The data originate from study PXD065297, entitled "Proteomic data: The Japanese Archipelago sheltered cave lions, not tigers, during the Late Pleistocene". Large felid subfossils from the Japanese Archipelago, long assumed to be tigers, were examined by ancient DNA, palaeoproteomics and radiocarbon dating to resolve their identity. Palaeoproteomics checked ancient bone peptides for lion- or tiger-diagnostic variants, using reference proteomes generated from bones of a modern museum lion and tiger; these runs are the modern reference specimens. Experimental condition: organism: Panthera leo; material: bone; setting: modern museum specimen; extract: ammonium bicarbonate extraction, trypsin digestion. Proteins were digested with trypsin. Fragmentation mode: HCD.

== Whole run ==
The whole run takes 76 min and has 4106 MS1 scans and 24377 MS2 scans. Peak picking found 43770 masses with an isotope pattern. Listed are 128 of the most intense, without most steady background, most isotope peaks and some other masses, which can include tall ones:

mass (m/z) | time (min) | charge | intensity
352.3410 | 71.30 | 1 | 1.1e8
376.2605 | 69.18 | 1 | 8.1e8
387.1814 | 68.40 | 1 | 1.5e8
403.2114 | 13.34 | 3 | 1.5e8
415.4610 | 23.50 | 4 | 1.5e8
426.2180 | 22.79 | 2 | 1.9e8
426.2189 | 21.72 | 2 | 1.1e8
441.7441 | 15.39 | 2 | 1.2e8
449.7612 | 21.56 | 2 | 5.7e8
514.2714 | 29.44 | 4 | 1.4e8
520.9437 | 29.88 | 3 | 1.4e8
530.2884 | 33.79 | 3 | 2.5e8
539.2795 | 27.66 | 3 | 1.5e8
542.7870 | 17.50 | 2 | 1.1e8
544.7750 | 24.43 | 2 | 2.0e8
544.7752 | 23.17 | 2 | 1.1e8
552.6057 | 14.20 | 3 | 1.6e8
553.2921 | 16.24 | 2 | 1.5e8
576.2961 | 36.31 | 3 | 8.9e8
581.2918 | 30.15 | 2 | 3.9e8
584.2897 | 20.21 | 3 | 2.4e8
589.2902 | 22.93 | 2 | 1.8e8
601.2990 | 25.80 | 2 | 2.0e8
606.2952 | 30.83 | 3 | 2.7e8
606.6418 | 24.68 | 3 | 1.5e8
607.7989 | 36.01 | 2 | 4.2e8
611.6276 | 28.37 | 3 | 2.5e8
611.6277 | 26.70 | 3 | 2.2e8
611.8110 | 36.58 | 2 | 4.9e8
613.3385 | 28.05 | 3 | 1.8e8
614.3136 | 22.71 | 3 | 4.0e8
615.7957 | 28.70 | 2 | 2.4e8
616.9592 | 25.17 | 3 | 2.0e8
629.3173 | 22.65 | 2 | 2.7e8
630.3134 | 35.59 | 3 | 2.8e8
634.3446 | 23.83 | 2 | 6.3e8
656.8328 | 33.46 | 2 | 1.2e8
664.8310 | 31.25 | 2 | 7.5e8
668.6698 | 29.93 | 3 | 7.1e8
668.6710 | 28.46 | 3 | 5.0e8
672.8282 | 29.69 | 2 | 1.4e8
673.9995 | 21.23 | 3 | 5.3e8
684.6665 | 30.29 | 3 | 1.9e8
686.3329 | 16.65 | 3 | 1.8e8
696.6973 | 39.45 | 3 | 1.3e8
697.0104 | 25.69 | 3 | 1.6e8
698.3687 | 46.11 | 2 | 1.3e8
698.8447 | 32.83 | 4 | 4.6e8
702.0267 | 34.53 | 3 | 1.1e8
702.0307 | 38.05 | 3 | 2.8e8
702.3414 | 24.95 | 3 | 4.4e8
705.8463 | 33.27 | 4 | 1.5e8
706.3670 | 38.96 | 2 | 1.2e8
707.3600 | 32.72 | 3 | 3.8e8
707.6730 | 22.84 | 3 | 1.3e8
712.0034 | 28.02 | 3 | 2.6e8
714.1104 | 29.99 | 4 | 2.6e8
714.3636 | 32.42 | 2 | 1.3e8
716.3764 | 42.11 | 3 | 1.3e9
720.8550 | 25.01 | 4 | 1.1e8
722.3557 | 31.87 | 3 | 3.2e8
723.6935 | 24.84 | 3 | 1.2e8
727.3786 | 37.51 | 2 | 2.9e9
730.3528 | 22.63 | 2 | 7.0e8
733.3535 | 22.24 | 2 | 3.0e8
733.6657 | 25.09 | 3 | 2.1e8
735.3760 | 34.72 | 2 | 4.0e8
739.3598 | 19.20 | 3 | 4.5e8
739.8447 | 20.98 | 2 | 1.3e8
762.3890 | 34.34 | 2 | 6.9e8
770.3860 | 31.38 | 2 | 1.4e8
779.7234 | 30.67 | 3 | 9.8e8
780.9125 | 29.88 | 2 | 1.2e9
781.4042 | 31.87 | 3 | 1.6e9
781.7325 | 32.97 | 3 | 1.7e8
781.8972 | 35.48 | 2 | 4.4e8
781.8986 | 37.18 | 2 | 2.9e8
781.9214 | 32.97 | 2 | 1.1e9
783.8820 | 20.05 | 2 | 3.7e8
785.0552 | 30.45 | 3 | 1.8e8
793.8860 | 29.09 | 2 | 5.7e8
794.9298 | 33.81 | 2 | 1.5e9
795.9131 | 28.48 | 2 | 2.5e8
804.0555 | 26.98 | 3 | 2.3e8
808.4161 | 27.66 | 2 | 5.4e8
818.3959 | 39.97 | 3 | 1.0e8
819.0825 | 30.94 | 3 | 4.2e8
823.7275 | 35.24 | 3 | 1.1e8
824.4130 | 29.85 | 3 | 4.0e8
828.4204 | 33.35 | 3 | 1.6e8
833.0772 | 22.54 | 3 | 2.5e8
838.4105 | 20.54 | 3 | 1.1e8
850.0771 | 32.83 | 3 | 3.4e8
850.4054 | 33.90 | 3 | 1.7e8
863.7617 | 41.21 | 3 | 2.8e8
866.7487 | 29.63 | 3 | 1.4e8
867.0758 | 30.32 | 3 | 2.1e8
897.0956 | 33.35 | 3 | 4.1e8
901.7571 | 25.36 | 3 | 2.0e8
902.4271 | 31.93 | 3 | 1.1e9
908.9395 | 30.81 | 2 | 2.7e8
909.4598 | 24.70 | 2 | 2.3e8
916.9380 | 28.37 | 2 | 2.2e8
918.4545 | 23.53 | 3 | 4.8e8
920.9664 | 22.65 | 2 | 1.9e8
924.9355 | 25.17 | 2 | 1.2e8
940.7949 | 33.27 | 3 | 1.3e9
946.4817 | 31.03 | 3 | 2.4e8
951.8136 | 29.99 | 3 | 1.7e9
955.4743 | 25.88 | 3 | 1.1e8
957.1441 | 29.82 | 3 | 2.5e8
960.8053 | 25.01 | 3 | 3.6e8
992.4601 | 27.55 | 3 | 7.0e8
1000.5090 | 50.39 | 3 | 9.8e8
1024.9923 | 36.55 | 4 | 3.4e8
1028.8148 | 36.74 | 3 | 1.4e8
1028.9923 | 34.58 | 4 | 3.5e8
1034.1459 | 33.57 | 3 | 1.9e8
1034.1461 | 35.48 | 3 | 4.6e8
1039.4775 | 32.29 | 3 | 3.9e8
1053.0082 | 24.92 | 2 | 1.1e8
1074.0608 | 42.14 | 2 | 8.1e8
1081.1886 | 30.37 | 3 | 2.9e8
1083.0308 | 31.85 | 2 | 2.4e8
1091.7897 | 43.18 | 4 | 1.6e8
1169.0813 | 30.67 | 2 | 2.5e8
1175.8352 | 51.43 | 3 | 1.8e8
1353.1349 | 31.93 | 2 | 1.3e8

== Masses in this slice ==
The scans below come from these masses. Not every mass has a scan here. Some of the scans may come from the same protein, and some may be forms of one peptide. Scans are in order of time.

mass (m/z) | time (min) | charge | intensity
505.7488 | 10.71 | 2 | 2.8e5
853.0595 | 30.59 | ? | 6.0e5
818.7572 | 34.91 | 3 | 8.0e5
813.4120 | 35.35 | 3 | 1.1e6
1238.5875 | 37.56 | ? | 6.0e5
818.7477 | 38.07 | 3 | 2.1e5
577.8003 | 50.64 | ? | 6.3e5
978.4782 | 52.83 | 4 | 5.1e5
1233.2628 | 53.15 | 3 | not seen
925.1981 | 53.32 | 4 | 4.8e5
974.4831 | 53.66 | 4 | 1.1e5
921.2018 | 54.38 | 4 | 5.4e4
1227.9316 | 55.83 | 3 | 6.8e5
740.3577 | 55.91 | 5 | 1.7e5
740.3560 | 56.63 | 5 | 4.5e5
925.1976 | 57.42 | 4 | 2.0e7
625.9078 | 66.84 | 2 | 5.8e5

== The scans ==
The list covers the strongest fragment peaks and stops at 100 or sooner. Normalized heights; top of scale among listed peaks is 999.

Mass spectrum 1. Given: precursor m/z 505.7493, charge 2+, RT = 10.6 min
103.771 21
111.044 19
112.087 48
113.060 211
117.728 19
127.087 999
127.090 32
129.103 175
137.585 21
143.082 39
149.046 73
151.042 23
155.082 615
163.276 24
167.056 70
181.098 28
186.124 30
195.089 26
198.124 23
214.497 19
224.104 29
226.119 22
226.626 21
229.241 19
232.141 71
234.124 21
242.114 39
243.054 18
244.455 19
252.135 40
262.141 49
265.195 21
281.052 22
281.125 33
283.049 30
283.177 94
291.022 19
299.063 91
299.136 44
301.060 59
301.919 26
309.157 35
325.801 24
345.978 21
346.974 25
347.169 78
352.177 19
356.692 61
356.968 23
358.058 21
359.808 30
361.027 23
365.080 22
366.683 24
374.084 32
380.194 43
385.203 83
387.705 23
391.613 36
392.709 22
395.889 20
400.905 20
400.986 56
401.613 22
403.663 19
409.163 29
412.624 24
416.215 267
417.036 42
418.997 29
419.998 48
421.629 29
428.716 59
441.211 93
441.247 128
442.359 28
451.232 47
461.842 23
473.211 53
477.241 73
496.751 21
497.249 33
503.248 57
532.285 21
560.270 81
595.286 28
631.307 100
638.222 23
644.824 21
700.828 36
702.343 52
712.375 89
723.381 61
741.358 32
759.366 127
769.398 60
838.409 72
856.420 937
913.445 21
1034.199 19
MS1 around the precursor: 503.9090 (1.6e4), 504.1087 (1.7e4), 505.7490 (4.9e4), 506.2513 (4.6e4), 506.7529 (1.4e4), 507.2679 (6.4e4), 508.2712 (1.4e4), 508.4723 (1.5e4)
Labelled peaks:
- y2 +KD, 262.14
- y4 +PG, 416.22
- y5 +S, 503.25
- y6 +G, 560.27
- y7 +A, 631.31
- y8 +A, 702.34
- y9 +G, 759.37
- y10 +P, 856.42
- y10(2+), 428.72
- y11(2+) +P, 477.24
- b2 +GP, 155.08
- b3 +P, 252.14
- b4 +G, 309.16
- b5 +A, 380.19
- b6 +A, 451.23
- b8 +GS, 595.29
- y9-H2O, 741.36
- y10-H2O, 838.41
- b3-H2O, 234.12
- a2, 127.09
- internal AA, 143.08
- internal GK, 186.12
- internal GSP-H2O, 224.10
- internal PGA, 226.12
- internal GSP, 242.11
- internal PGK, 283.18
- internal GSPG, 299.14
- internal PGAAGS, 441.21
Match: GPPGAAGSPGKD 99%

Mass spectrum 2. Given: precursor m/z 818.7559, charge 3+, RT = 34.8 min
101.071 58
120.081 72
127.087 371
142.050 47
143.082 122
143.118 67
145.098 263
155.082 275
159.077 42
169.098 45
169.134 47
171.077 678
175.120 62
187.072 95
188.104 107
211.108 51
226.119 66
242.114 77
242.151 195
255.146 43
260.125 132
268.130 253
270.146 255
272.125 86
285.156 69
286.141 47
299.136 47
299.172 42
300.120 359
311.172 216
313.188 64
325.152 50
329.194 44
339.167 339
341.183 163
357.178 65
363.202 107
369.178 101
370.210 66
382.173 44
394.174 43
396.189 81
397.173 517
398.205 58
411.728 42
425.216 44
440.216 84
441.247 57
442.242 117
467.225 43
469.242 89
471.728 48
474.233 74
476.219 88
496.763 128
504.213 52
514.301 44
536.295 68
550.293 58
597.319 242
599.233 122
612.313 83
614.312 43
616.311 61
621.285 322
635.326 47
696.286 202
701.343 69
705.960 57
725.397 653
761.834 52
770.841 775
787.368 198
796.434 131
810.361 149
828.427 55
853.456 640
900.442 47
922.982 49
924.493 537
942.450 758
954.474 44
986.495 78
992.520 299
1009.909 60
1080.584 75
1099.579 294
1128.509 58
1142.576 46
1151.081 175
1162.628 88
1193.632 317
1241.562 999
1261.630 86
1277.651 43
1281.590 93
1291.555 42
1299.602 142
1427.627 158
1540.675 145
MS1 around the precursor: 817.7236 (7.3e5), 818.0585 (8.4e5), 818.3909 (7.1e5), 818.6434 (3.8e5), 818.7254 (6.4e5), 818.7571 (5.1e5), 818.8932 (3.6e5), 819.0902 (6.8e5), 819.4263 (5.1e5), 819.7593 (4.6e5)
Labelled peaks:
- y1 +R, 175.12
- y3 +GP, 329.19
- y4 +P[+15.9949], 442.24
- y6 +GP[+15.9949], 612.31
- y7 +I, 725.40
- y7(2+), 363.20
- y8(2+) +P, 411.73
- y10 +P[+15.9949]G, 992.52
- y10(2+), 496.76
- y12 +GL, 1162.63
- b2 +GP, 155.08
- b3 +P[+15.9949], 268.13
- b4 +G, 325.15
- b5 +A, 396.19
- b6 +A, 467.23
- y2-NH3, 255.15
- y4-NH3, 425.22
- a2, 127.09
Match: GPP[+15.9949]GAAGSPGKDGLNGLP[+15.9949]GPIGP[+15.9949]P[+15.9949]GPR 70%

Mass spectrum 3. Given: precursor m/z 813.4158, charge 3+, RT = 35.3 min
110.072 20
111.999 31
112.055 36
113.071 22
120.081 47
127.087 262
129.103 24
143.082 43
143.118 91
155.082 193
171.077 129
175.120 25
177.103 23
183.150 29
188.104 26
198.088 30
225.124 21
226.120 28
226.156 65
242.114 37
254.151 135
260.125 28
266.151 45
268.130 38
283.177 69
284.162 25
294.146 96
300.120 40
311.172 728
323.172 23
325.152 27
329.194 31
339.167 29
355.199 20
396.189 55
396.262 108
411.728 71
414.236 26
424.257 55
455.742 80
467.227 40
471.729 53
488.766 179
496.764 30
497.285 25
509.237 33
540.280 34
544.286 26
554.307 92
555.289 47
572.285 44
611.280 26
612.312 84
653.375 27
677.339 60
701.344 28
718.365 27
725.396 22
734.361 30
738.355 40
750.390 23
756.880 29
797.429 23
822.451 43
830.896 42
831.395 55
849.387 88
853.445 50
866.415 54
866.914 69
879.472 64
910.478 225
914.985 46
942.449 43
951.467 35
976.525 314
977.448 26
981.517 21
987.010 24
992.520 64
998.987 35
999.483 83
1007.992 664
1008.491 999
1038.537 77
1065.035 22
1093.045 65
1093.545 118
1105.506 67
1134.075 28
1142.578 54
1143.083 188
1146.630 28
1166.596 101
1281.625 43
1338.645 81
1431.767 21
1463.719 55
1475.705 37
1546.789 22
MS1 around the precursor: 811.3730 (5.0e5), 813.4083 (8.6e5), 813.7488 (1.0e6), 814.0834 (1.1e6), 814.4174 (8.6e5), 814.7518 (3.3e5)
Labelled peaks:
- y1 +R, 175.12
- y3 +GP, 329.19
- y5 +P[+15.9949]P[+15.9949], 555.29
- y6 +G, 612.31
- y7 +I, 725.40
- y8 +P, 822.45
- y8(2+), 411.73
- y9 +G, 879.47
- y10 +P, 976.53
- y10(2+), 488.77
- y12 +GL, 1146.63
- b2 +GP, 155.08
- b3 +P[+15.9949], 268.13
- b4 +G, 325.15
- b5 +A, 396.19
- b6 +A, 467.23
- b8 +GS, 611.28
- y25-NH3(2+), 1134.08
- a2, 127.09
- internal P[+15.9949]GA, 242.11
- internal PGK, 283.18
- internal IGP[+15.9949], 284.16
- internal PP[+15.9949]GA, 339.17
- internal KDGL, 414.24
Match: GPP[+15.9949]GAAGSPGKDGLNGLPGPIGP[+15.9949]P[+15.9949]GPR 35%

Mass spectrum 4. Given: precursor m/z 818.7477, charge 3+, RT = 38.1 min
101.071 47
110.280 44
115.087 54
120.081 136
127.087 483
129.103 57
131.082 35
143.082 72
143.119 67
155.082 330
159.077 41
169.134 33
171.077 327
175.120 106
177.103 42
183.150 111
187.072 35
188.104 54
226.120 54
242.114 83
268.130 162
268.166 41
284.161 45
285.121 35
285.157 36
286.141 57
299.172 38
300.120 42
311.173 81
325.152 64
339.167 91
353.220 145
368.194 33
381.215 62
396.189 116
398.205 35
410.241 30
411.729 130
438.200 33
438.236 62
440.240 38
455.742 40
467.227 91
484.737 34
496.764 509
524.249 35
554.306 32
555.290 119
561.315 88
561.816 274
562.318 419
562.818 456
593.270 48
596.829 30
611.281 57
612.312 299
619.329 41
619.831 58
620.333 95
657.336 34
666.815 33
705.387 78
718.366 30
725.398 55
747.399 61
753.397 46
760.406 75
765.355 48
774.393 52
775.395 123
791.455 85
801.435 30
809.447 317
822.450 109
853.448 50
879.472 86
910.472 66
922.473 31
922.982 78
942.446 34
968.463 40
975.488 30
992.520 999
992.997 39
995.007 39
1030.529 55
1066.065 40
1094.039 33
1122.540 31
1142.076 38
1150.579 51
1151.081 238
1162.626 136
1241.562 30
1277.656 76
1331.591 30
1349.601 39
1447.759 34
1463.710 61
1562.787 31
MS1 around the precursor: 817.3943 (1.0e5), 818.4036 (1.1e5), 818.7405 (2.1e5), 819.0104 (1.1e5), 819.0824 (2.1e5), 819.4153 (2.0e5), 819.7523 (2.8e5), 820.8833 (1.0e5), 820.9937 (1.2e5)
Labelled peaks:
- y1 +R, 175.12
- y5, 555.29
- y6 +G, 612.31
- y7 +I, 725.40
- y8 +P, 822.45
- y8(2+), 411.73
- y9 +G, 879.47
- y9(2+), 440.24
- y10 +P[+15.9949], 992.52
- y10(2+), 496.76
- y12 +GL, 1162.63
- b2 +GP, 155.08
- b3 +P[+15.9949], 268.13
- b4 +G, 325.15
- b5 +A, 396.19
- b6 +A, 467.23
- b7 +G, 524.25
- b8 +S, 611.28
- b10 +PG, 765.36
- y10-NH3, 975.49
- y25-NH3(2+), 1142.08
- b8-H2O, 593.27
- b16-NH3(2+), 666.82
- a2, 127.09
- a5, 368.19
- internal AA-CO, 115.09
- internal AA, 143.08
- internal P[+15.9949]G, 171.08
- internal P[+15.9949]GA, 242.11
- internal GPI, 268.17
- internal GLP[+15.9949], 284.16
- internal GLN, 285.16
- internal DGL, 286.14
- internal PP[+15.9949]GA, 339.17
- internal LP[+15.9949]GP, 381.22
- internal PGKD, 398.21
- internal P[+15.9949]GPIG, 438.24
Match: GPP[+15.9949]GAAGSPGKDGLNGLP[+15.9949]GPIGP[+15.9949]P[+15.9949]GPR 20% or GPP[+15.9949]GAAGSPGKDGLNGLP[+15.9949]GPIGPP[+15.9949]GP[+15.9949]R 20%
Positional isomers that this scan does not fully resolve.

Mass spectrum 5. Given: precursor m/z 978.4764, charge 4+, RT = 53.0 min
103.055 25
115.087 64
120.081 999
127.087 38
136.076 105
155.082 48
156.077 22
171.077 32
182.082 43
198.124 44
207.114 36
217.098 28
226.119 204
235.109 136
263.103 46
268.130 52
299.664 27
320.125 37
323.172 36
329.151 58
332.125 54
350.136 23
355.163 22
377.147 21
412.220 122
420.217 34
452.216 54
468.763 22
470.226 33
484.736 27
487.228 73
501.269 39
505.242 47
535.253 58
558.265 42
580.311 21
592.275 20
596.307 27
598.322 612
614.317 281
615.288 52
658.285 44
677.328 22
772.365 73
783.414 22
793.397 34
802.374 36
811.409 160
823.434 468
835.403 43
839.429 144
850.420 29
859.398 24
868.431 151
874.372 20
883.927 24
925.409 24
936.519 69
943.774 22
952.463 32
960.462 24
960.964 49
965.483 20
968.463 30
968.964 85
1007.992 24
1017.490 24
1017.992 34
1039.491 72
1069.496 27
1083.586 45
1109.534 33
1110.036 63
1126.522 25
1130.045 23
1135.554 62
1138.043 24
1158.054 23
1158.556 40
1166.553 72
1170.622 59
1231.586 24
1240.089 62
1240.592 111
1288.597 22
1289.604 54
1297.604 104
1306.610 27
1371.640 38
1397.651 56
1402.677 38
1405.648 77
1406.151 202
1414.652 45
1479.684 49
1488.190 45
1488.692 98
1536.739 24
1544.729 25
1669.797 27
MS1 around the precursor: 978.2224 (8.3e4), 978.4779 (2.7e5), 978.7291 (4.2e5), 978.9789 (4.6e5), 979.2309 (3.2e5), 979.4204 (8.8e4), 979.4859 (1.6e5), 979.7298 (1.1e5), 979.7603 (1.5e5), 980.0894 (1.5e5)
Labelled peaks:
- y4, 501.27
- y5 +P, 598.32
- y5(2+), 299.66
- y7 +PQ, 823.43
- y7(2+), 412.22
- y8 +L, 936.52
- y8(2+), 468.76
- y9 +F, 1083.59
- y10 +S, 1170.62
- b5, 487.23
- b6 +A, 558.27
- b7 +G, 615.29
- b9 +PV, 811.41
- b10 +G, 868.43
- b11 +P, 965.48
- b13 +P[+15.9949]G, 1135.55
- b16 +PP[+15.9949]G, 1402.68
- b19 +PP[+15.9949]G, 1669.80
- b19(2+), 835.40
- b20(2+) +P, 883.93
- b22(2+) +P[+15.9949]G, 968.96
- b23(2+) +P, 1017.49
- b25(2+) +PS, 1109.53
- b26(2+) +G, 1138.04
- b27(2+) +G, 1166.55
- b28(2+) +F, 1240.09
- b29(2+) +D, 1297.60
- b31(2+) +FS, 1414.65
- b32(2+) +F, 1488.19
- b33(2+) +L, 1544.73
- y5-H2O, 580.31
- y19-NH3(2+), 1007.99
- b9-H2O, 793.40
- b10-H2O, 850.42
- b28-NH3(2+), 1231.59
- b29-H2O(2+), 1288.60
- b31-H2O(2+), 1405.65
- b31-NH3(2+), 1406.15
- b32-NH3(2+), 1479.68
- a9, 783.41
- internal GP-CO, 127.09
- internal GP, 155.08
- internal P[+15.9949]G, 171.08
- internal PQ-CO, 198.12
- internal FS-CO, 207.11
- internal FS-H2O, 217.10
- internal PQ, 226.12
- internal FS, 235.11
- internal FD, 263.10
- internal GPP[+15.9949], 268.13
- internal GFD, 320.13
- internal PQP, 323.17
- internal DFS-H2O, 332.13
- internal DFS, 350.14
- internal PQE, 355.16
- internal GGFD, 377.15
- internal PPQE, 452.22
- internal PP[+15.9949]GPP[+15.9949]G, 535.25
- internal PQPPQE, 677.33
- imm. F, 120.08
- b23(2+)+i, 1017.99
- b25(2+)+i, 1110.04
- b28(2+)+i, 1240.59
- b32(2+)+i, 1488.69
Match: GRTGDAGPVGPP[+15.9949]GPP[+15.9949]GPP[+15.9949]GPP[+15.9949]GPPSGGFDFSFLPQPPQEK 65% or GRTGDAGPVGPP[+15.9949]GP[+15.9949]PGPP[+15.9949]GPP[+15.9949]GPPSGGFDFSFLPQPPQEK 5%
Positional isomers that this scan does not fully resolve.

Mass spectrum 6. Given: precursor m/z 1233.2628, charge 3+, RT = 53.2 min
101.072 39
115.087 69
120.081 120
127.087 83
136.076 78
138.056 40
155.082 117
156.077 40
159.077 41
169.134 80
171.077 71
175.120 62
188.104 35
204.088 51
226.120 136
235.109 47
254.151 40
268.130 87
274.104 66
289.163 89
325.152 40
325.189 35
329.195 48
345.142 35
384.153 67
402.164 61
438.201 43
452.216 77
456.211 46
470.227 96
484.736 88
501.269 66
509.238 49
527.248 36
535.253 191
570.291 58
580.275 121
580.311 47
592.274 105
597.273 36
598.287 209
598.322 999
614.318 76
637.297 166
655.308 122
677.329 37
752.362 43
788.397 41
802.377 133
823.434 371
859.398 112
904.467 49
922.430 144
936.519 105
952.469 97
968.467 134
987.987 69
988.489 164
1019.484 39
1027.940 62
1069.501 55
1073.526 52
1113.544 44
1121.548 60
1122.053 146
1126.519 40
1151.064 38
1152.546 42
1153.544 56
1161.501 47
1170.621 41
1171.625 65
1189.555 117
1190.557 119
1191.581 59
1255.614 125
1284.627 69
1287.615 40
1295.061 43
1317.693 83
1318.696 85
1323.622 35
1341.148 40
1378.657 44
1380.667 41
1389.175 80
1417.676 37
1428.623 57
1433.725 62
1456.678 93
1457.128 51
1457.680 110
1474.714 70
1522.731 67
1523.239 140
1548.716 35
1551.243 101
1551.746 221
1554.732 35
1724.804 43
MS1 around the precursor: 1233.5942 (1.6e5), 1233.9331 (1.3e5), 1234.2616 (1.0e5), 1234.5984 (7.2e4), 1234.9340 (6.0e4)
Labelled peaks:
- y4, 501.27
- y5 +P, 598.32
- y7 +PQ, 823.43
- y8 +L, 936.52
- y10 +SF, 1170.62
- y11 +F, 1317.69
- y18(2+), 987.99
- y21(2+) +PP[+15.9949]G, 1121.55
- b2 +TG, 159.08
- b3 +D, 274.10
- b4 +A, 345.14
- b5 +G, 402.16
- b7 +PV, 598.29
- b8 +G, 655.31
- b9 +P, 752.36
- b11 +P[+15.9949]G, 922.43
- b12 +P, 1019.48
- b14 +P[+15.9949]G, 1189.56
- b17 +PP[+15.9949]G, 1456.68
- y5-H2O, 580.31
- b5-H2O, 384.15
- b7-H2O, 580.28
- b8-H2O, 637.30
- a7, 570.29
- internal AGP, 226.12
- internal GPV, 254.15
- internal GPP[+15.9949], 268.13
- internal GPP[+15.9949]G, 325.15
- internal AGPV, 325.19
- internal P[+15.9949]GPP[+15.9949]G, 438.20
- internal PPQE, 452.22
- internal P[+15.9949]GPPSG, 509.24
- internal PP[+15.9949]GPP[+15.9949]G, 535.25
- internal PQPPQE, 677.33
- imm. Q, 101.07
- imm. F, 120.08
- y21(2+)+i, 1122.05
- b14+i, 1190.56
- y11+i, 1318.70
- b17+i, 1457.68
Match: TGDAGPVGPP[+15.9949]GPP[+15.9949]GPP[+15.9949]GPP[+15.9949]GPPSGGFDFSFLPQPPQEK 35%

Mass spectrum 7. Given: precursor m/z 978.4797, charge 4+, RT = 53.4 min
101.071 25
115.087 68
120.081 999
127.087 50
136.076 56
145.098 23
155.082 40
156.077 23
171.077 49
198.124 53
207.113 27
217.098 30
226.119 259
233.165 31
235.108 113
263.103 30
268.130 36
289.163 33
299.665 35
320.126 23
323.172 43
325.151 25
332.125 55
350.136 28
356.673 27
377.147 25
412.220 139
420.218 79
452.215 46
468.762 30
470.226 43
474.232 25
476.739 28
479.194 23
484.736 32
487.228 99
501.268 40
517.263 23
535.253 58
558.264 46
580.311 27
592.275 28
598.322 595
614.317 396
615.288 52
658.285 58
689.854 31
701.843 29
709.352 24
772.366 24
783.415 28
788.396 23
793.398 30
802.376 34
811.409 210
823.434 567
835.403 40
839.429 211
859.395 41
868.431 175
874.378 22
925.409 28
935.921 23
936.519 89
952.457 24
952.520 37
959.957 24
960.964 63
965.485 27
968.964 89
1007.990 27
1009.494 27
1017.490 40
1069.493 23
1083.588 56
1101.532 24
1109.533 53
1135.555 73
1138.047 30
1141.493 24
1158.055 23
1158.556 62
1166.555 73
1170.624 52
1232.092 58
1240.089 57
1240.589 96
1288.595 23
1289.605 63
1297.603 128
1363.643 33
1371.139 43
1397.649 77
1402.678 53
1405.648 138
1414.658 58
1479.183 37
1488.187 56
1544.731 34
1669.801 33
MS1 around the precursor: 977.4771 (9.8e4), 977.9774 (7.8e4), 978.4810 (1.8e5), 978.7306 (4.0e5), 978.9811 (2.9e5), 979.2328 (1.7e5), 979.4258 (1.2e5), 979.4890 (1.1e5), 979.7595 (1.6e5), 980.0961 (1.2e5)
Labelled peaks:
- y4, 501.27
- y5 +P, 598.32
- y5(2+), 299.67
- y7 +PQ, 823.43
- y7(2+), 412.22
- y8 +L, 936.52
- y8(2+), 468.76
- y9 +F, 1083.59
- y10 +S, 1170.62
- b5, 487.23
- b6 +A, 558.26
- b7 +G, 615.29
- b8(2+) +P, 356.67
- b9 +V, 811.41
- b10 +G, 868.43
- b11 +P, 965.49
- b13 +P[+15.9949]G, 1135.56
- b16 +PP[+15.9949]G, 1402.68
- b16(2+), 701.84
- b19 +PP[+15.9949]G, 1669.80
- b19(2+), 835.40
- b22(2+) +PP[+15.9949]G, 968.96
- b23(2+) +P, 1017.49
- b25(2+) +PS, 1109.53
- b26(2+) +G, 1138.05
- b27(2+) +G, 1166.56
- b28(2+) +F, 1240.09
- b29(2+) +D, 1297.60
- b30(2+) +F, 1371.14
- b31(2+) +S, 1414.66
- b32(2+) +F, 1488.19
- b33(2+) +L, 1544.73
- y5-H2O, 580.31
- y6-NH3, 709.35
- y19-NH3(2+), 1007.99
- b9-H2O, 793.40
- b22-H2O(2+), 959.96
- b29-H2O(2+), 1288.60
- b31-H2O(2+), 1405.65
- b32-H2O(2+), 1479.18
- a9, 783.42
- internal GP-CO, 127.09
- internal GP, 155.08
- internal P[+15.9949]G, 171.08
- internal PQ-CO, 198.12
- internal FS-CO, 207.11
- internal FS-H2O, 217.10
- internal PQ, 226.12
- internal FS, 235.11
- internal FD, 263.10
- internal GPP[+15.9949], 268.13
- internal GFD, 320.13
- internal PQP, 323.17
- internal GPP[+15.9949]G, 325.15
- internal DFS-H2O, 332.13
- internal DFS, 350.14
- internal GGFD, 377.15
- internal PPQE, 452.22
- internal PP[+15.9949]GPP[+15.9949]G, 535.25
- imm. Q, 101.07
- imm. F, 120.08
- b28(2+)+i, 1240.59
Match: GRTGDAGPVGPP[+15.9949]GPP[+15.9949]GPP[+15.9949]GPP[+15.9949]GPPSGGFDFSFLPQPPQEK 70%

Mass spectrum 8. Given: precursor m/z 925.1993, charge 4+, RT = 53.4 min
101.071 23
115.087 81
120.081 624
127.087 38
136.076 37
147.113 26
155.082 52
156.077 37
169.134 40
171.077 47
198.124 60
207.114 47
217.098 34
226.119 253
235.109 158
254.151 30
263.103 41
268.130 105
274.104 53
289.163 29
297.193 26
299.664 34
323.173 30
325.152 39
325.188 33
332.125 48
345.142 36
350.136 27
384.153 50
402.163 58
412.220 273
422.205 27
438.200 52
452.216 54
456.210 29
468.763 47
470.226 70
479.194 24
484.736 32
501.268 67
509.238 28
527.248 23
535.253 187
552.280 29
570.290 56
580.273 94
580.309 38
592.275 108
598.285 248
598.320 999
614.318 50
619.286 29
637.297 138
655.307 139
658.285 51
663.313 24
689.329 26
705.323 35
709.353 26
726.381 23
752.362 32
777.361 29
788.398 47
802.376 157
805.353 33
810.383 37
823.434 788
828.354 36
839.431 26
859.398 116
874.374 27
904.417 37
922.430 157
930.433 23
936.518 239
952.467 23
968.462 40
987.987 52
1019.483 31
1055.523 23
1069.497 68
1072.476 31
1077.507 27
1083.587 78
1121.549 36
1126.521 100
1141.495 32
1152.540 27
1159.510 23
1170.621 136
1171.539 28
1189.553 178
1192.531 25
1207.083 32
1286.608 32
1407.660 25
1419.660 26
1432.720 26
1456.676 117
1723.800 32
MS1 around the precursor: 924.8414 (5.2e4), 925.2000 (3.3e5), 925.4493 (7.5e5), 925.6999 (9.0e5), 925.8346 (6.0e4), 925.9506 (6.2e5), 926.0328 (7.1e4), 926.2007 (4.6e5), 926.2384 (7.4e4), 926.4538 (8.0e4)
Labelled peaks:
- y1 +K, 147.11
- y4 +PQE, 501.27
- y5 +P, 598.32
- y5(2+), 299.66
- y6 +Q, 726.38
- y7 +P, 823.43
- y7(2+), 412.22
- y8 +L, 936.52
- y8(2+), 468.76
- y9 +F, 1083.59
- y10 +S, 1170.62
- y12 +DF, 1432.72
- y18(2+), 987.99
- y21(2+) +PP[+15.9949]G, 1121.55
- b3 +TGD, 274.10
- b4 +A, 345.14
- b5 +G, 402.16
- b7 +PV, 598.29
- b8 +G, 655.31
- b9 +P, 752.36
- b11 +P[+15.9949]G, 922.43
- b12 +P, 1019.48
- b14 +P[+15.9949]G, 1189.55
- b15 +P, 1286.61
- b17 +P[+15.9949]G, 1456.68
- b20 +PP[+15.9949]G, 1723.80
- y5-H2O, 580.31
- y6-NH3, 709.35
- b5-H2O, 384.15
- b7-H2O, 580.27
- b8-H2O, 637.30
- b11-H2O, 904.42
- b14-H2O, 1171.54
- a7, 570.29
- internal GP-CO, 127.09
- internal GP, 155.08
- internal P[+15.9949]G, 171.08
- internal PQ-CO, 198.12
- internal FS-CO, 207.11
- internal FS-H2O, 217.10
- internal PQ, 226.12
- internal FS, 235.11
- internal GPV, 254.15
- internal FD, 263.10
- internal GPP[+15.9949], 268.13
- internal PQP, 323.17
- internal GPP[+15.9949]G, 325.15
- internal AGPV, 325.19
- internal DFS-H2O, 332.13
- internal DFS, 350.14
- internal P[+15.9949]GPP[+15.9949]G, 438.20
- internal PPQE, 452.22
- internal P[+15.9949]GPPSG, 509.24
- internal PP[+15.9949]GPP[+15.9949]G, 535.25
- imm. Q, 101.07
- imm. F, 120.08
Match: TGDAGPVGPP[+15.9949]GPP[+15.9949]GPP[+15.9949]GPP[+15.9949]GPPSGGFDFSFLPQPPQEK 75%

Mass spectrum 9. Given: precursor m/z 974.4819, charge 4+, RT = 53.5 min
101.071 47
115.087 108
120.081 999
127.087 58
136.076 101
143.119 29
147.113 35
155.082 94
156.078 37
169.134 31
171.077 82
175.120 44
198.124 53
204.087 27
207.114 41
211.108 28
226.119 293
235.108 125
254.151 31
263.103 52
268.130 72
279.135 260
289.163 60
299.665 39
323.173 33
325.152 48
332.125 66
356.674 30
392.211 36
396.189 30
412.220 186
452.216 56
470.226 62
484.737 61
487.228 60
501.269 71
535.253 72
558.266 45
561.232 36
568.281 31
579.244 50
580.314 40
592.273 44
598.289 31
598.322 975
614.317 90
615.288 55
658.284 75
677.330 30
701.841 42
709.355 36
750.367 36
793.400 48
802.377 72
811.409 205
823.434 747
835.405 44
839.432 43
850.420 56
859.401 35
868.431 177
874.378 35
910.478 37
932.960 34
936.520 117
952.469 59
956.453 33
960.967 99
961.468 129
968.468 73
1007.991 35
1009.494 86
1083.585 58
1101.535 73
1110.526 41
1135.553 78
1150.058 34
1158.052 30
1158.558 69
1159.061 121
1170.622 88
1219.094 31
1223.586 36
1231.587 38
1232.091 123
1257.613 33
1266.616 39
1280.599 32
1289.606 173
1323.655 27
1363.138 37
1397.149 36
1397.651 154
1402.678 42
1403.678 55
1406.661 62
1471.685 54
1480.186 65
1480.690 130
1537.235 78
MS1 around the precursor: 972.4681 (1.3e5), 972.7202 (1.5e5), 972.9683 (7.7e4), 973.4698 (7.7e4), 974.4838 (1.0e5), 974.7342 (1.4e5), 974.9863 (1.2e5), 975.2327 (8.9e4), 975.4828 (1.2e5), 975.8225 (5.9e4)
Labelled peaks:
- y1 +K, 147.11
- y4 +PQE, 501.27
- y5 +P, 598.32
- y5(2+), 299.67
- y7 +PQ, 823.43
- y7(2+), 412.22
- y8 +L, 936.52
- y9 +F, 1083.59
- y10 +S, 1170.62
- b5, 487.23
- b6 +A, 558.27
- b7 +G, 615.29
- b8(2+) +P, 356.67
- b9 +V, 811.41
- b10 +G, 868.43
- b13 +PP[+15.9949]G, 1135.55
- b13(2+), 568.28
- b16 +PP[+15.9949]G, 1402.68
- b16(2+), 701.84
- b17(2+) +P, 750.37
- b19(2+) +P[+15.9949]G, 835.41
- b22(2+) +PPG, 960.97
- b23(2+) +P, 1009.49
- b25(2+) +PS, 1101.54
- b27(2+) +GG, 1158.56
- b28(2+) +F, 1232.09
- b29(2+) +D, 1289.61
- b30(2+) +F, 1363.14
- b31(2+) +S, 1406.66
- b32(2+) +F, 1480.19
- y5-H2O, 580.31
- y6-NH3, 709.36
- y19-NH3(2+), 1007.99
- y25-H2O(2+), 1266.62
- b9-H2O, 793.40
- b10-H2O, 850.42
- b28-NH3(2+), 1223.59
- b29-H2O(2+), 1280.60
- b31-H2O(2+), 1397.65
- b32-NH3(2+), 1471.69
- internal GP-CO, 127.09
- internal GP, 155.08
- internal P[+15.9949]G, 171.08
- internal PQ-CO, 198.12
- internal FS-CO, 207.11
- internal PP[+15.9949], 211.11
- internal PQ, 226.12
- internal FS, 235.11
- internal GPV, 254.15
- internal FD, 263.10
- internal GPP[+15.9949], 268.13
- internal PQP, 323.17
- internal GPP[+15.9949]G, 325.15
- internal PPSGG, 396.19
- internal PPQE, 452.22
- internal PP[+15.9949]GPP[+15.9949]G, 535.25
- internal PSGGFD, 561.23
- internal PQPPQE, 677.33
- imm. Q, 101.07
- imm. F, 120.08
- b22(2+)+i, 961.47
- b27(2+)+i, 1159.06
- b16+i, 1403.68
- b32(2+)+i, 1480.69
Match: GRTGDAGPVGPP[+15.9949]GPP[+15.9949]GPP[+15.9949]GPPGPPSGGFDFSFLPQPPQEK 45% or GRTGDAGPVGPP[+15.9949]GPP[+15.9949]GPPGPP[+15.9949]GPPSGGFDFSFLPQPPQEK 20%
Positional isomers that this scan does not fully resolve.

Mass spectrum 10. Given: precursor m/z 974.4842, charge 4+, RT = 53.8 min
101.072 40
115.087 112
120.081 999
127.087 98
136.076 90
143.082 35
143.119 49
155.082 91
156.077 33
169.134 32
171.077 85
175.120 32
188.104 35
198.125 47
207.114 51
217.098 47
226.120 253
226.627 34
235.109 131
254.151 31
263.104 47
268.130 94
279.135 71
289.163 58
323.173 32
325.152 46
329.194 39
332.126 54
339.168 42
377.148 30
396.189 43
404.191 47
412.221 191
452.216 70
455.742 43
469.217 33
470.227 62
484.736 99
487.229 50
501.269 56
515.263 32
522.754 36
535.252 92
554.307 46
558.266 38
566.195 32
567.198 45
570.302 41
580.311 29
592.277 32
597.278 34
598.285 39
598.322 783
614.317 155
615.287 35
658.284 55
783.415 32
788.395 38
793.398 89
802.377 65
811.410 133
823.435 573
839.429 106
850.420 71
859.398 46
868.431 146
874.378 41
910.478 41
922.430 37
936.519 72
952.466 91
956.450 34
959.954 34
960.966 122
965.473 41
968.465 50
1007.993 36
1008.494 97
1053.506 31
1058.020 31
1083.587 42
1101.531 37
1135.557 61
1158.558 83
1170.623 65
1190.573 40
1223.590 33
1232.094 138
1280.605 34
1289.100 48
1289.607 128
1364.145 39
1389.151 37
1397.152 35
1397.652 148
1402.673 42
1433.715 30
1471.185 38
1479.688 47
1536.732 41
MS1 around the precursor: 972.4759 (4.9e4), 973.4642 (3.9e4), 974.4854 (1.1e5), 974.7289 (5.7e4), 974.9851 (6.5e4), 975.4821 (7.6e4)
Labelled peaks:
- y4, 501.27
- y5 +P, 598.32
- y7 +PQ, 823.44
- y7(2+), 412.22
- y8 +L, 936.52
- y9 +F, 1083.59
- y10 +S, 1170.62
- b5, 487.23
- b6 +A, 558.27
- b7 +G, 615.29
- b9 +PV, 811.41
- b10 +G, 868.43
- b13 +PP[+15.9949]G, 1135.56
- b16 +PP[+15.9949]G, 1402.67
- b22(2+), 960.97
- b24(2+) +PP, 1058.02
- b25(2+) +S, 1101.53
- b27(2+) +GG, 1158.56
- b28(2+) +F, 1232.09
- b29(2+) +D, 1289.61
- b33(2+), 1536.73
- y5-H2O, 580.31
- y19-NH3(2+), 1007.99
- b5-H2O, 469.22
- b7-H2O, 597.28
- b9-H2O, 793.40
- b10-H2O, 850.42
- b28-NH3(2+), 1223.59
- b29-H2O(2+), 1280.61
- b31-H2O(2+), 1397.65
- b32-H2O(2+), 1471.19
- a9, 783.42
- internal GP-CO, 127.09
- internal P[+15.9949]G-CO, 143.08
- internal GP, 155.08
- internal P[+15.9949]G, 171.08
- internal PQ-CO, 198.13
- internal FS-CO, 207.11
- internal FS-H2O, 217.10
- internal PQ, 226.12
- internal FS, 235.11
- internal GPV, 254.15
- internal FD, 263.10
- internal GPP[+15.9949], 268.13
- internal PQP, 323.17
- internal GPP[+15.9949]G, 325.15
- internal GPPS, 339.17
- internal GGFD, 377.15
- internal PPSGG, 396.19
- internal PPQE, 452.22
- internal PP[+15.9949]GPP[+15.9949]G, 535.25
- imm. Q, 101.07
- imm. F, 120.08
Match: GRTGDAGPVGPP[+15.9949]GPP[+15.9949]GP[+15.9949]PGPPGPPSGGFDFSFLPQPPQEK 15% or GRTGDAGPVGPP[+15.9949]GP[+15.9949]PGPP[+15.9949]GPPGPPSGGFDFSFLPQPPQEK 10% or GRTGDAGPVGPP[+15.9949]GP[+15.9949]PGPPGPP[+15.9949]GPPSGGFDFSFLPQPPQEK 10%
Positional isomers that this scan does not fully resolve.

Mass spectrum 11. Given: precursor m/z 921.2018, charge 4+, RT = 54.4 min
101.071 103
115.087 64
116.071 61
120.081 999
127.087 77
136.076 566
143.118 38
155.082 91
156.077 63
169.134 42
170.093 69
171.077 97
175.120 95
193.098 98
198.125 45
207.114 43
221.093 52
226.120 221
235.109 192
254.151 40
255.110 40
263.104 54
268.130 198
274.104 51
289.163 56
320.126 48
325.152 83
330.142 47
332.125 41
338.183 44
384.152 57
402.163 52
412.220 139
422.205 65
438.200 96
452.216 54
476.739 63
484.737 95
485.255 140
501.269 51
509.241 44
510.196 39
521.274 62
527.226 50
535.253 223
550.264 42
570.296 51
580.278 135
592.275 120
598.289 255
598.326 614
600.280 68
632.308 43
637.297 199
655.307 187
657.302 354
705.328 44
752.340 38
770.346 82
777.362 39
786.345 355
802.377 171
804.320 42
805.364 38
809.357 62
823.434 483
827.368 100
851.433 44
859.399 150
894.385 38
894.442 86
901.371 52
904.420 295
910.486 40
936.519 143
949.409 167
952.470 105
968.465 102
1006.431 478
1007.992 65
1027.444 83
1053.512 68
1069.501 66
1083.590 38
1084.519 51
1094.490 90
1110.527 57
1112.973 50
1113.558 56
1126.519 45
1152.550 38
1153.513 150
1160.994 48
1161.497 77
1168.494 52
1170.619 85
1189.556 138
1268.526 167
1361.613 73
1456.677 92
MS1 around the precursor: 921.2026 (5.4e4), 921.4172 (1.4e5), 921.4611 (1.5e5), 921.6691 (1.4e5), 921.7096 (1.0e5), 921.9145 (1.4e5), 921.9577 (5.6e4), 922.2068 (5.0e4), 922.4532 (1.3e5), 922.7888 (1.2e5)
Labelled peaks:
- y4, 501.27
- y5 +P, 598.33
- y7 +PQ, 823.43
- y7(2+), 412.22
- y8 +L, 936.52
- y9 +F, 1083.59
- y10 +S, 1170.62
- y21(2+), 1113.56
- b3 +TGD, 274.10
- b5 +AG, 402.16
- b7 +PV, 598.29
- b8 +G, 655.31
- b14, 1189.56
- b17 +P[+15.9949]PG, 1456.68
- y19-NH3(2+), 1007.99
- b5-H2O, 384.15
- b7-H2O, 580.28
- b8-H2O, 637.30
- b11-H2O, 904.42
- internal AGP, 226.12
- internal GPV, 254.15
- internal GPP[+15.9949], 268.13
- internal GFD, 320.13
- internal GPP[+15.9949]G, 325.15
- internal P[+15.9949]GPP[+15.9949]G, 438.20
- internal PPQE, 452.22
- internal PVGPP[+15.9949]G, 521.27
- internal PP[+15.9949]GPP[+15.9949]G, 535.25
- imm. Q, 101.07
- imm. F, 120.08
Match: TGDAGPVGPP[+15.9949]GPP[+15.9949]GP[+15.9949]PGPPGPPSGGFDFSFLPQPPQEK 20% or TGDAGPVGP[+15.9949]PGPP[+15.9949]GPP[+15.9949]GPPGPPSGGFDFSFLPQPPQEK 20%
Positional isomers that this scan does not fully resolve.

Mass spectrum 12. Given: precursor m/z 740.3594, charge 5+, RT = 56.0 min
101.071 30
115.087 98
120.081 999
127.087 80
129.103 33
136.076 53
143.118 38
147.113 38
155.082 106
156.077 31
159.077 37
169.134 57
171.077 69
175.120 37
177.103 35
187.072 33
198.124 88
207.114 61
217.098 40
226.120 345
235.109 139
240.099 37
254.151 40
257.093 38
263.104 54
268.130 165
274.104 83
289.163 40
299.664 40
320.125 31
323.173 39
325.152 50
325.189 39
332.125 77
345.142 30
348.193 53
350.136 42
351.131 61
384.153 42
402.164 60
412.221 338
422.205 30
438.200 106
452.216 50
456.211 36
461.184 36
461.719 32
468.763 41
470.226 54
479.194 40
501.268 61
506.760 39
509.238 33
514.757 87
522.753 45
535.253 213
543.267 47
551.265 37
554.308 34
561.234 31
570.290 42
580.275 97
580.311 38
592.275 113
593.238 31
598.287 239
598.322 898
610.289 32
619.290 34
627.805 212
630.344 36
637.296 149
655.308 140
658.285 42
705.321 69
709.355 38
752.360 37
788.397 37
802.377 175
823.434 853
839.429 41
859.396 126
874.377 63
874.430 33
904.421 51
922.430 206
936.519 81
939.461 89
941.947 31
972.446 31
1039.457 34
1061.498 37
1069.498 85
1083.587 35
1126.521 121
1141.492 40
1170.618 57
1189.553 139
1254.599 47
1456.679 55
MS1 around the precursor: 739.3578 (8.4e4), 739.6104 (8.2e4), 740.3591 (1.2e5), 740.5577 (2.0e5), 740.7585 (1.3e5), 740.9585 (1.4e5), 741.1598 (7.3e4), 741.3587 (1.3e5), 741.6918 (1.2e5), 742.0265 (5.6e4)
Labelled peaks:
- y1 +K, 147.11
- y4 +PQE, 501.27
- y5 +P, 598.32
- y5(2+), 299.66
- y7 +PQ, 823.43
- y7(2+), 412.22
- y8 +L, 936.52
- y8(2+), 468.76
- y9 +F, 1083.59
- y10 +S, 1170.62
- y17(2+), 939.46
- b2 +TG, 159.08
- b3 +D, 274.10
- b4 +A, 345.14
- b5 +G, 402.16
- b7 +PV, 598.29
- b8 +G, 655.31
- b9 +P, 752.36
- b11 +P[+15.9949]G, 922.43
- b14 +PP[+15.9949]G, 1189.55
- b17 +PP[+15.9949]G, 1456.68
- y1-H2O, 129.10
- y5-H2O, 580.31
- y6-NH3, 709.36
- b5-H2O, 384.15
- b7-H2O, 580.28
- b8-H2O, 637.30
- b11-H2O, 904.42
- a7, 570.29
- internal GP-CO, 127.09
- internal GP, 155.08
- internal P[+15.9949]G, 171.08
- internal DA, 187.07
- internal PQ-CO, 198.12
- internal FS-CO, 207.11
- internal FS-H2O, 217.10
- internal PQ, 226.12
- internal FS, 235.11
- internal GPV, 254.15
- internal FD, 263.10
- internal GPP[+15.9949], 268.13
- internal GFD, 320.13
- internal PQP, 323.17
- internal GPP[+15.9949]G, 325.15
- internal AGPV, 325.19
- internal DFS-H2O, 332.13
- internal SFL, 348.19
- internal DFS, 350.14
- internal P[+15.9949]GPP[+15.9949]G, 438.20
- internal PPQE, 452.22
- internal P[+15.9949]GPPSG, 509.24
- internal PP[+15.9949]GPP[+15.9949]G, 535.25
- internal PSGGFD, 561.23
- imm. Q, 101.07
- imm. F, 120.08
Match: TGDAGPVGPP[+15.9949]GPP[+15.9949]GPP[+15.9949]GPP[+15.9949]GPPSGGFDFSFLPQPPQEK 35%

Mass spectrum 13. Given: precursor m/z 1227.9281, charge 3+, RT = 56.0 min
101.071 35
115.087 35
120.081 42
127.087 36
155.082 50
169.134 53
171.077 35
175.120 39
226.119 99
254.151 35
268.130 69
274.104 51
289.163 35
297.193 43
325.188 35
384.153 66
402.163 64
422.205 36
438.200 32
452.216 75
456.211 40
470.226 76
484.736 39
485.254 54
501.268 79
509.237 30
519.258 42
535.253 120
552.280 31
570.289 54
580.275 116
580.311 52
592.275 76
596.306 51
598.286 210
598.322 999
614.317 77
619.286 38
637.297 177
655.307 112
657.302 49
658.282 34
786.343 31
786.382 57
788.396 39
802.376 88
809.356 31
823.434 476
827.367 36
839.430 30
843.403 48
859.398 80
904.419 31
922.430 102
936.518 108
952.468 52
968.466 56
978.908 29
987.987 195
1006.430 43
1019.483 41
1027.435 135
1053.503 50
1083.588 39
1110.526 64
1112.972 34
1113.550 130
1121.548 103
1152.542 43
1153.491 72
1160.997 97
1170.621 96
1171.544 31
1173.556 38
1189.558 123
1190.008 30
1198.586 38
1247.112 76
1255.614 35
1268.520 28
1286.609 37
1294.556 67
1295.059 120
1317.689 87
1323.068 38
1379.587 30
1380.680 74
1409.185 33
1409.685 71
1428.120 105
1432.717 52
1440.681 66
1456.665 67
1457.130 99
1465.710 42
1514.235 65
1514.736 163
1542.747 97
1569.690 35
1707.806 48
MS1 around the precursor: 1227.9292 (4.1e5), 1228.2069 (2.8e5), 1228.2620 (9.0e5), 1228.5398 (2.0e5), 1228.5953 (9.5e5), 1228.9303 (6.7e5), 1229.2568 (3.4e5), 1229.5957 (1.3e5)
Labelled peaks:
- y4, 501.27
- y5 +P, 598.32
- y7 +PQ, 823.43
- y8 +L, 936.52
- y9 +F, 1083.59
- y10 +S, 1170.62
- y11 +F, 1317.69
- y12 +D, 1432.72
- y18(2+), 987.99
- y21(2+) +PP[+15.9949]G, 1121.55
- y23(2+) +PG, 1198.59
- y24(2+) +P, 1247.11
- y27(2+) +PP[+15.9949]G, 1380.68
- y28(2+) +G, 1409.19
- y29(2+) +P[+15.9949], 1465.71
- y30(2+) +P, 1514.24
- y31(2+) +G, 1542.75
- b3 +TGD, 274.10
- b5 +AG, 402.16
- b7 +PV, 598.29
- b8 +G, 655.31
- b11 +PP[+15.9949]G, 922.43
- b12 +P, 1019.48
- b14 +P[+15.9949]G, 1189.56
- b15 +P, 1286.61
- b17 +PG, 1440.68
- b20 +PP[+15.9949]G, 1707.81
- y5-H2O, 580.31
- b5-H2O, 384.15
- b7-H2O, 580.28
- b8-H2O, 637.30
- b11-H2O, 904.42
- b14-H2O, 1171.54
- a7, 570.29
- internal GP-CO, 127.09
- internal GP, 155.08
- internal P[+15.9949]G, 171.08
- internal PQ, 226.12
- internal GPV, 254.15
- internal GPP[+15.9949], 268.13
- internal AGPV, 325.19
- internal P[+15.9949]GPPG, 422.21
- internal P[+15.9949]GPP[+15.9949]G, 438.20
- internal PPQE, 452.22
- internal P[+15.9949]GPPSG, 509.24
- internal PP[+15.9949]GPPG, 519.26
- internal PP[+15.9949]GPP[+15.9949]G, 535.25
- imm. Q, 101.07
- imm. F, 120.08
- y28(2+)+i, 1409.69
- y30(2+)+i, 1514.74
Match: TGDAGPVGPP[+15.9949]GPP[+15.9949]GPPGPP[+15.9949]GPPSGGFDFSFLPQPPQEK 35% or TGDAGPVGPP[+15.9949]GPP[+15.9949]GPP[+15.9949]GPPGPPSGGFDFSFLPQPPQEK 35%
Positional isomers that this scan does not fully resolve.

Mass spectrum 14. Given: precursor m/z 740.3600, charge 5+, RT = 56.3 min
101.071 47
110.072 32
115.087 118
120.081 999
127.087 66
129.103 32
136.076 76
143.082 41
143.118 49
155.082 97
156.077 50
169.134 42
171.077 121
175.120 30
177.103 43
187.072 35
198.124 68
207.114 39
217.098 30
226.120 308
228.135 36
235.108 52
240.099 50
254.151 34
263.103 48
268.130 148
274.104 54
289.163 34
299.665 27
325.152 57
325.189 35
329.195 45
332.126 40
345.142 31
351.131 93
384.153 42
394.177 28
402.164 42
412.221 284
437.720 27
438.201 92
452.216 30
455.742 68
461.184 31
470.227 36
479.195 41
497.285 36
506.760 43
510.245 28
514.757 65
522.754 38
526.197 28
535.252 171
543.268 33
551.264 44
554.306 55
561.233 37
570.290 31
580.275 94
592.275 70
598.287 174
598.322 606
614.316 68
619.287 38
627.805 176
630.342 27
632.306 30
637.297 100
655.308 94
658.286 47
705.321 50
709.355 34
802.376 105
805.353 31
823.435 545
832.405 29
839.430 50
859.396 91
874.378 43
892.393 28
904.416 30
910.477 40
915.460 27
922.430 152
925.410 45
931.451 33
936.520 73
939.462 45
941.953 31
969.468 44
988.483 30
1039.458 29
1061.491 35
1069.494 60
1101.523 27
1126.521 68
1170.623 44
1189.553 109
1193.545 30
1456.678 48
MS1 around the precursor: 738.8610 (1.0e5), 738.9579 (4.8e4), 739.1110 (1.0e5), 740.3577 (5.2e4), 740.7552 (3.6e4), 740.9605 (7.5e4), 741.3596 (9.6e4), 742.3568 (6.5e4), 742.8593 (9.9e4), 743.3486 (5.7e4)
Labelled peaks:
- y5, 598.32
- y5(2+), 299.67
- y7 +PQ, 823.44
- y7(2+), 412.22
- y8 +L, 936.52
- y10 +SF, 1170.62
- y17(2+), 939.46
- b3 +TGD, 274.10
- b4 +A, 345.14
- b5 +G, 402.16
- b7 +PV, 598.29
- b8 +G, 655.31
- b11 +PP[+15.9949]G, 922.43
- b14 +PP[+15.9949]G, 1189.55
- b17 +PP[+15.9949]G, 1456.68
- y1-H2O, 129.10
- y6-NH3, 709.36
- b5-H2O, 384.15
- b7-H2O, 580.28
- b8-H2O, 637.30
- b11-H2O, 904.42
- a7, 570.29
- internal GP-CO, 127.09
- internal P[+15.9949]G-CO, 143.08
- internal GP, 155.08
- internal P[+15.9949]G, 171.08
- internal DA, 187.07
- internal PQ-CO, 198.12
- internal FS-CO, 207.11
- internal FS-H2O, 217.10
- internal PQ, 226.12
- internal FS, 235.11
- internal GPV, 254.15
- internal FD, 263.10
- internal GPP[+15.9949], 268.13
- internal GPP[+15.9949]G, 325.15
- internal AGPV, 325.19
- internal P[+15.9949]GPP[+15.9949]G, 438.20
- internal PPQE, 452.22
- internal PP[+15.9949]GPP[+15.9949]G, 535.25
- internal PSGGFD, 561.23
- imm. Q, 101.07
- imm. F, 120.08
Match: TGDAGPVGPP[+15.9949]GPP[+15.9949]GPP[+15.9949]GP[+15.9949]PGPPSGGFDFSFLPQPPQEK 15% or TGDAGPVGPP[+15.9949]GPP[+15.9949]GP[+15.9949]PGPP[+15.9949]GPPSGGFDFSFLPQPPQEK 15%
Positional isomers that this scan does not fully resolve.

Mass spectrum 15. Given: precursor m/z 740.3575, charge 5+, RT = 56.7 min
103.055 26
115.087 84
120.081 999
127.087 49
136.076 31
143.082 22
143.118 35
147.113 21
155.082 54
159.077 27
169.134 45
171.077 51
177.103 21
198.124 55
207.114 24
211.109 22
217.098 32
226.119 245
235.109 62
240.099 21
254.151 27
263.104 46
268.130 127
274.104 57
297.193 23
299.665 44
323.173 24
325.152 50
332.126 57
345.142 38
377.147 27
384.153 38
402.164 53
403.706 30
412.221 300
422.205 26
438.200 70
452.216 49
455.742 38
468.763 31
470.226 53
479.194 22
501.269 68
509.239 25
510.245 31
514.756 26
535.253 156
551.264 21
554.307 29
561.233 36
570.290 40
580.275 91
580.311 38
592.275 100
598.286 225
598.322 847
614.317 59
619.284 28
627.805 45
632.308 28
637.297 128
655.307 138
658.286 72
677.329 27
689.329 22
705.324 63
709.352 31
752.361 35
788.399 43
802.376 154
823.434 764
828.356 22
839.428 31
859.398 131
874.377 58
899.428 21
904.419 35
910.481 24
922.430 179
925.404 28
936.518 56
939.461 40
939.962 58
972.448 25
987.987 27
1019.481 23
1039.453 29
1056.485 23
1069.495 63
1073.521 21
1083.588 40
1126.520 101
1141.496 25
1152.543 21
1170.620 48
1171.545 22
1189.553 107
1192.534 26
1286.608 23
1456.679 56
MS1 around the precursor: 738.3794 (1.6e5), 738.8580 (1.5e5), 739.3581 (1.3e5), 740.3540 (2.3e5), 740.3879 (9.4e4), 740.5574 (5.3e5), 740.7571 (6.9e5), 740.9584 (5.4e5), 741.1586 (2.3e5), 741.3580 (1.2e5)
Labelled peaks:
- y1 +K, 147.11
- y4 +PQE, 501.27
- y5 +P, 598.32
- y5(2+), 299.67
- y7 +PQ, 823.43
- y7(2+), 412.22
- y8 +L, 936.52
- y8(2+), 468.76
- y9 +F, 1083.59
- y10 +S, 1170.62
- y17(2+), 939.46
- y18(2+) +P, 987.99
- b2 +TG, 159.08
- b3 +D, 274.10
- b4 +A, 345.14
- b5 +G, 402.16
- b7 +PV, 598.29
- b8 +G, 655.31
- b9 +P, 752.36
- b11 +P[+15.9949]G, 922.43
- b12 +P, 1019.48
- b14 +P[+15.9949]G, 1189.55
- b15 +P, 1286.61
- b17 +P[+15.9949]G, 1456.68
- y5-H2O, 580.31
- y6-NH3, 709.35
- y7-NH3(2+), 403.71
- b5-H2O, 384.15
- b7-H2O, 580.28
- b8-H2O, 637.30
- b11-H2O, 904.42
- b14-H2O, 1171.55
- a7, 570.29
- internal GP-CO, 127.09
- internal P[+15.9949]G-CO, 143.08
- internal GP, 155.08
- internal P[+15.9949]G, 171.08
- internal PQ-CO, 198.12
- internal FS-CO, 207.11
- internal PP[+15.9949], 211.11
- internal FS-H2O, 217.10
- internal PQ, 226.12
- internal FS, 235.11
- internal GPV, 254.15
- internal FD, 263.10
- internal GPP[+15.9949], 268.13
- internal PQP, 323.17
- internal GPP[+15.9949]G, 325.15
- internal GGFD, 377.15
- internal P[+15.9949]GPP[+15.9949]G, 438.20
- internal PPQE, 452.22
- internal P[+15.9949]GPPSG, 509.24
- internal PP[+15.9949]GPP[+15.9949]G, 535.25
- internal PSGGFD, 561.23
- internal PQPPQE, 677.33
- imm. F, 120.08
- y17(2+)+i, 939.96
Match: TGDAGPVGPP[+15.9949]GPP[+15.9949]GPP[+15.9949]GPP[+15.9949]GPPSGGFDFSFLPQPPQEK 70%

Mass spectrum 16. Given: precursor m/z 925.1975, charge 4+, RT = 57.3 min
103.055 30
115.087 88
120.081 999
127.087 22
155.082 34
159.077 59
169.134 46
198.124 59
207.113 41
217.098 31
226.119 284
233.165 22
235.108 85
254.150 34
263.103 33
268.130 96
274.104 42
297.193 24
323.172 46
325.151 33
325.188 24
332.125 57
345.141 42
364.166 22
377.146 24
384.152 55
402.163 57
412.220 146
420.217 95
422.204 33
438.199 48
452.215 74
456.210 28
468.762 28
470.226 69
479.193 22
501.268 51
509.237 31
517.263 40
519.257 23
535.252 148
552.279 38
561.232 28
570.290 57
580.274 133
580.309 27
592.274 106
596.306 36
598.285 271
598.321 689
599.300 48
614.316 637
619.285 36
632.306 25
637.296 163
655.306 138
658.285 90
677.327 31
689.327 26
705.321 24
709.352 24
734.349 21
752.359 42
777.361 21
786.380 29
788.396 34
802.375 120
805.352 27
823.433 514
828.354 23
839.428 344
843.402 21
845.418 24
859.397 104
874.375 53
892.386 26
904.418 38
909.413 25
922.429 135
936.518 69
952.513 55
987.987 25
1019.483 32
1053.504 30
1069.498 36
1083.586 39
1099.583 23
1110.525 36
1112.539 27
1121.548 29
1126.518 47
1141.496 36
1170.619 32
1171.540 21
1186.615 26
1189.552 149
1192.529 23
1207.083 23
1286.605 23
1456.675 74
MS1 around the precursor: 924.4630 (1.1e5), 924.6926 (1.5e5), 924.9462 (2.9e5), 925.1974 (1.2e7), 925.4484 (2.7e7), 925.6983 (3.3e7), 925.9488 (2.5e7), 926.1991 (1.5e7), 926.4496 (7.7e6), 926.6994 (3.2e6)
Labelled peaks: no assignments
Match: unassigned

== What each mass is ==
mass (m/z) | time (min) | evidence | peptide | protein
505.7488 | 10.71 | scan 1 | GPPGAAGSPGKD | COL1A1
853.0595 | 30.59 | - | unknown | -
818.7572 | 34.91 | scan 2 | GPP[+15.9949]GAAGSPGKDGLNGLP[+15.9949]GPIGP[+15.9949]P[+15.9949]GPR (uncertain) | COL1A1, if the peptide is right
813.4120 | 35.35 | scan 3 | GPP[+15.9949]GAAGSPGKDGLNGLPGPIGP[+15.9949]P[+15.9949]GPR (only a guess) | COL1A1, if the peptide is right
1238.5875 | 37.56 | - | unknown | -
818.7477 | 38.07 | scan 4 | GPP[+15.9949]GAAGSPGKDGLNGLP[+15.9949]GPIGP[+15.9949]P[+15.9949]GPR (only a guess) | COL1A1, if the peptide is right
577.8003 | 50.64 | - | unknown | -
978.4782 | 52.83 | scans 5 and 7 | GRTGDAGPVGPP[+15.9949]GPP[+15.9949]GPP[+15.9949]GPP[+15.9949]GPPSGGFDFSFLPQPPQEK (uncertain) | COL1A1, if the peptide is right
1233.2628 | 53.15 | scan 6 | TGDAGPVGPP[+15.9949]GPP[+15.9949]GPP[+15.9949]GPP[+15.9949]GPPSGGFDFSFLPQPPQEK (only a guess) | COL1A1, if the peptide is right
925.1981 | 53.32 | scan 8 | TGDAGPVGPP[+15.9949]GPP[+15.9949]GPP[+15.9949]GPP[+15.9949]GPPSGGFDFSFLPQPPQEK (uncertain) | COL1A1, if the peptide is right
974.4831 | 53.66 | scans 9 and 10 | GRTGDAGPVGPP[+15.9949]GPP[+15.9949]GPP[+15.9949]GPPGPPSGGFDFSFLPQPPQEK (only a guess) | COL1A1, if the peptide is right
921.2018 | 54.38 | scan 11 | TGDAGPVGPP[+15.9949]GPP[+15.9949]GP[+15.9949]PGPPGPPSGGFDFSFLPQPPQEK (only a guess) | COL1A1, if the peptide is right
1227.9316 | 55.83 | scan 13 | TGDAGPVGPP[+15.9949]GPP[+15.9949]GPPGPP[+15.9949]GPPSGGFDFSFLPQPPQEK (only a guess) | COL1A1, if the peptide is right
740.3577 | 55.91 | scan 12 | TGDAGPVGPP[+15.9949]GPP[+15.9949]GPP[+15.9949]GPP[+15.9949]GPPSGGFDFSFLPQPPQEK (only a guess) | COL1A1, if the peptide is right
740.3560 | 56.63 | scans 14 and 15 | TGDAGPVGPP[+15.9949]GPP[+15.9949]GPP[+15.9949]GPP[+15.9949]GPPSGGFDFSFLPQPPQEK (uncertain) | COL1A1, if the peptide is right
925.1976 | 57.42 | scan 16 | unknown | -
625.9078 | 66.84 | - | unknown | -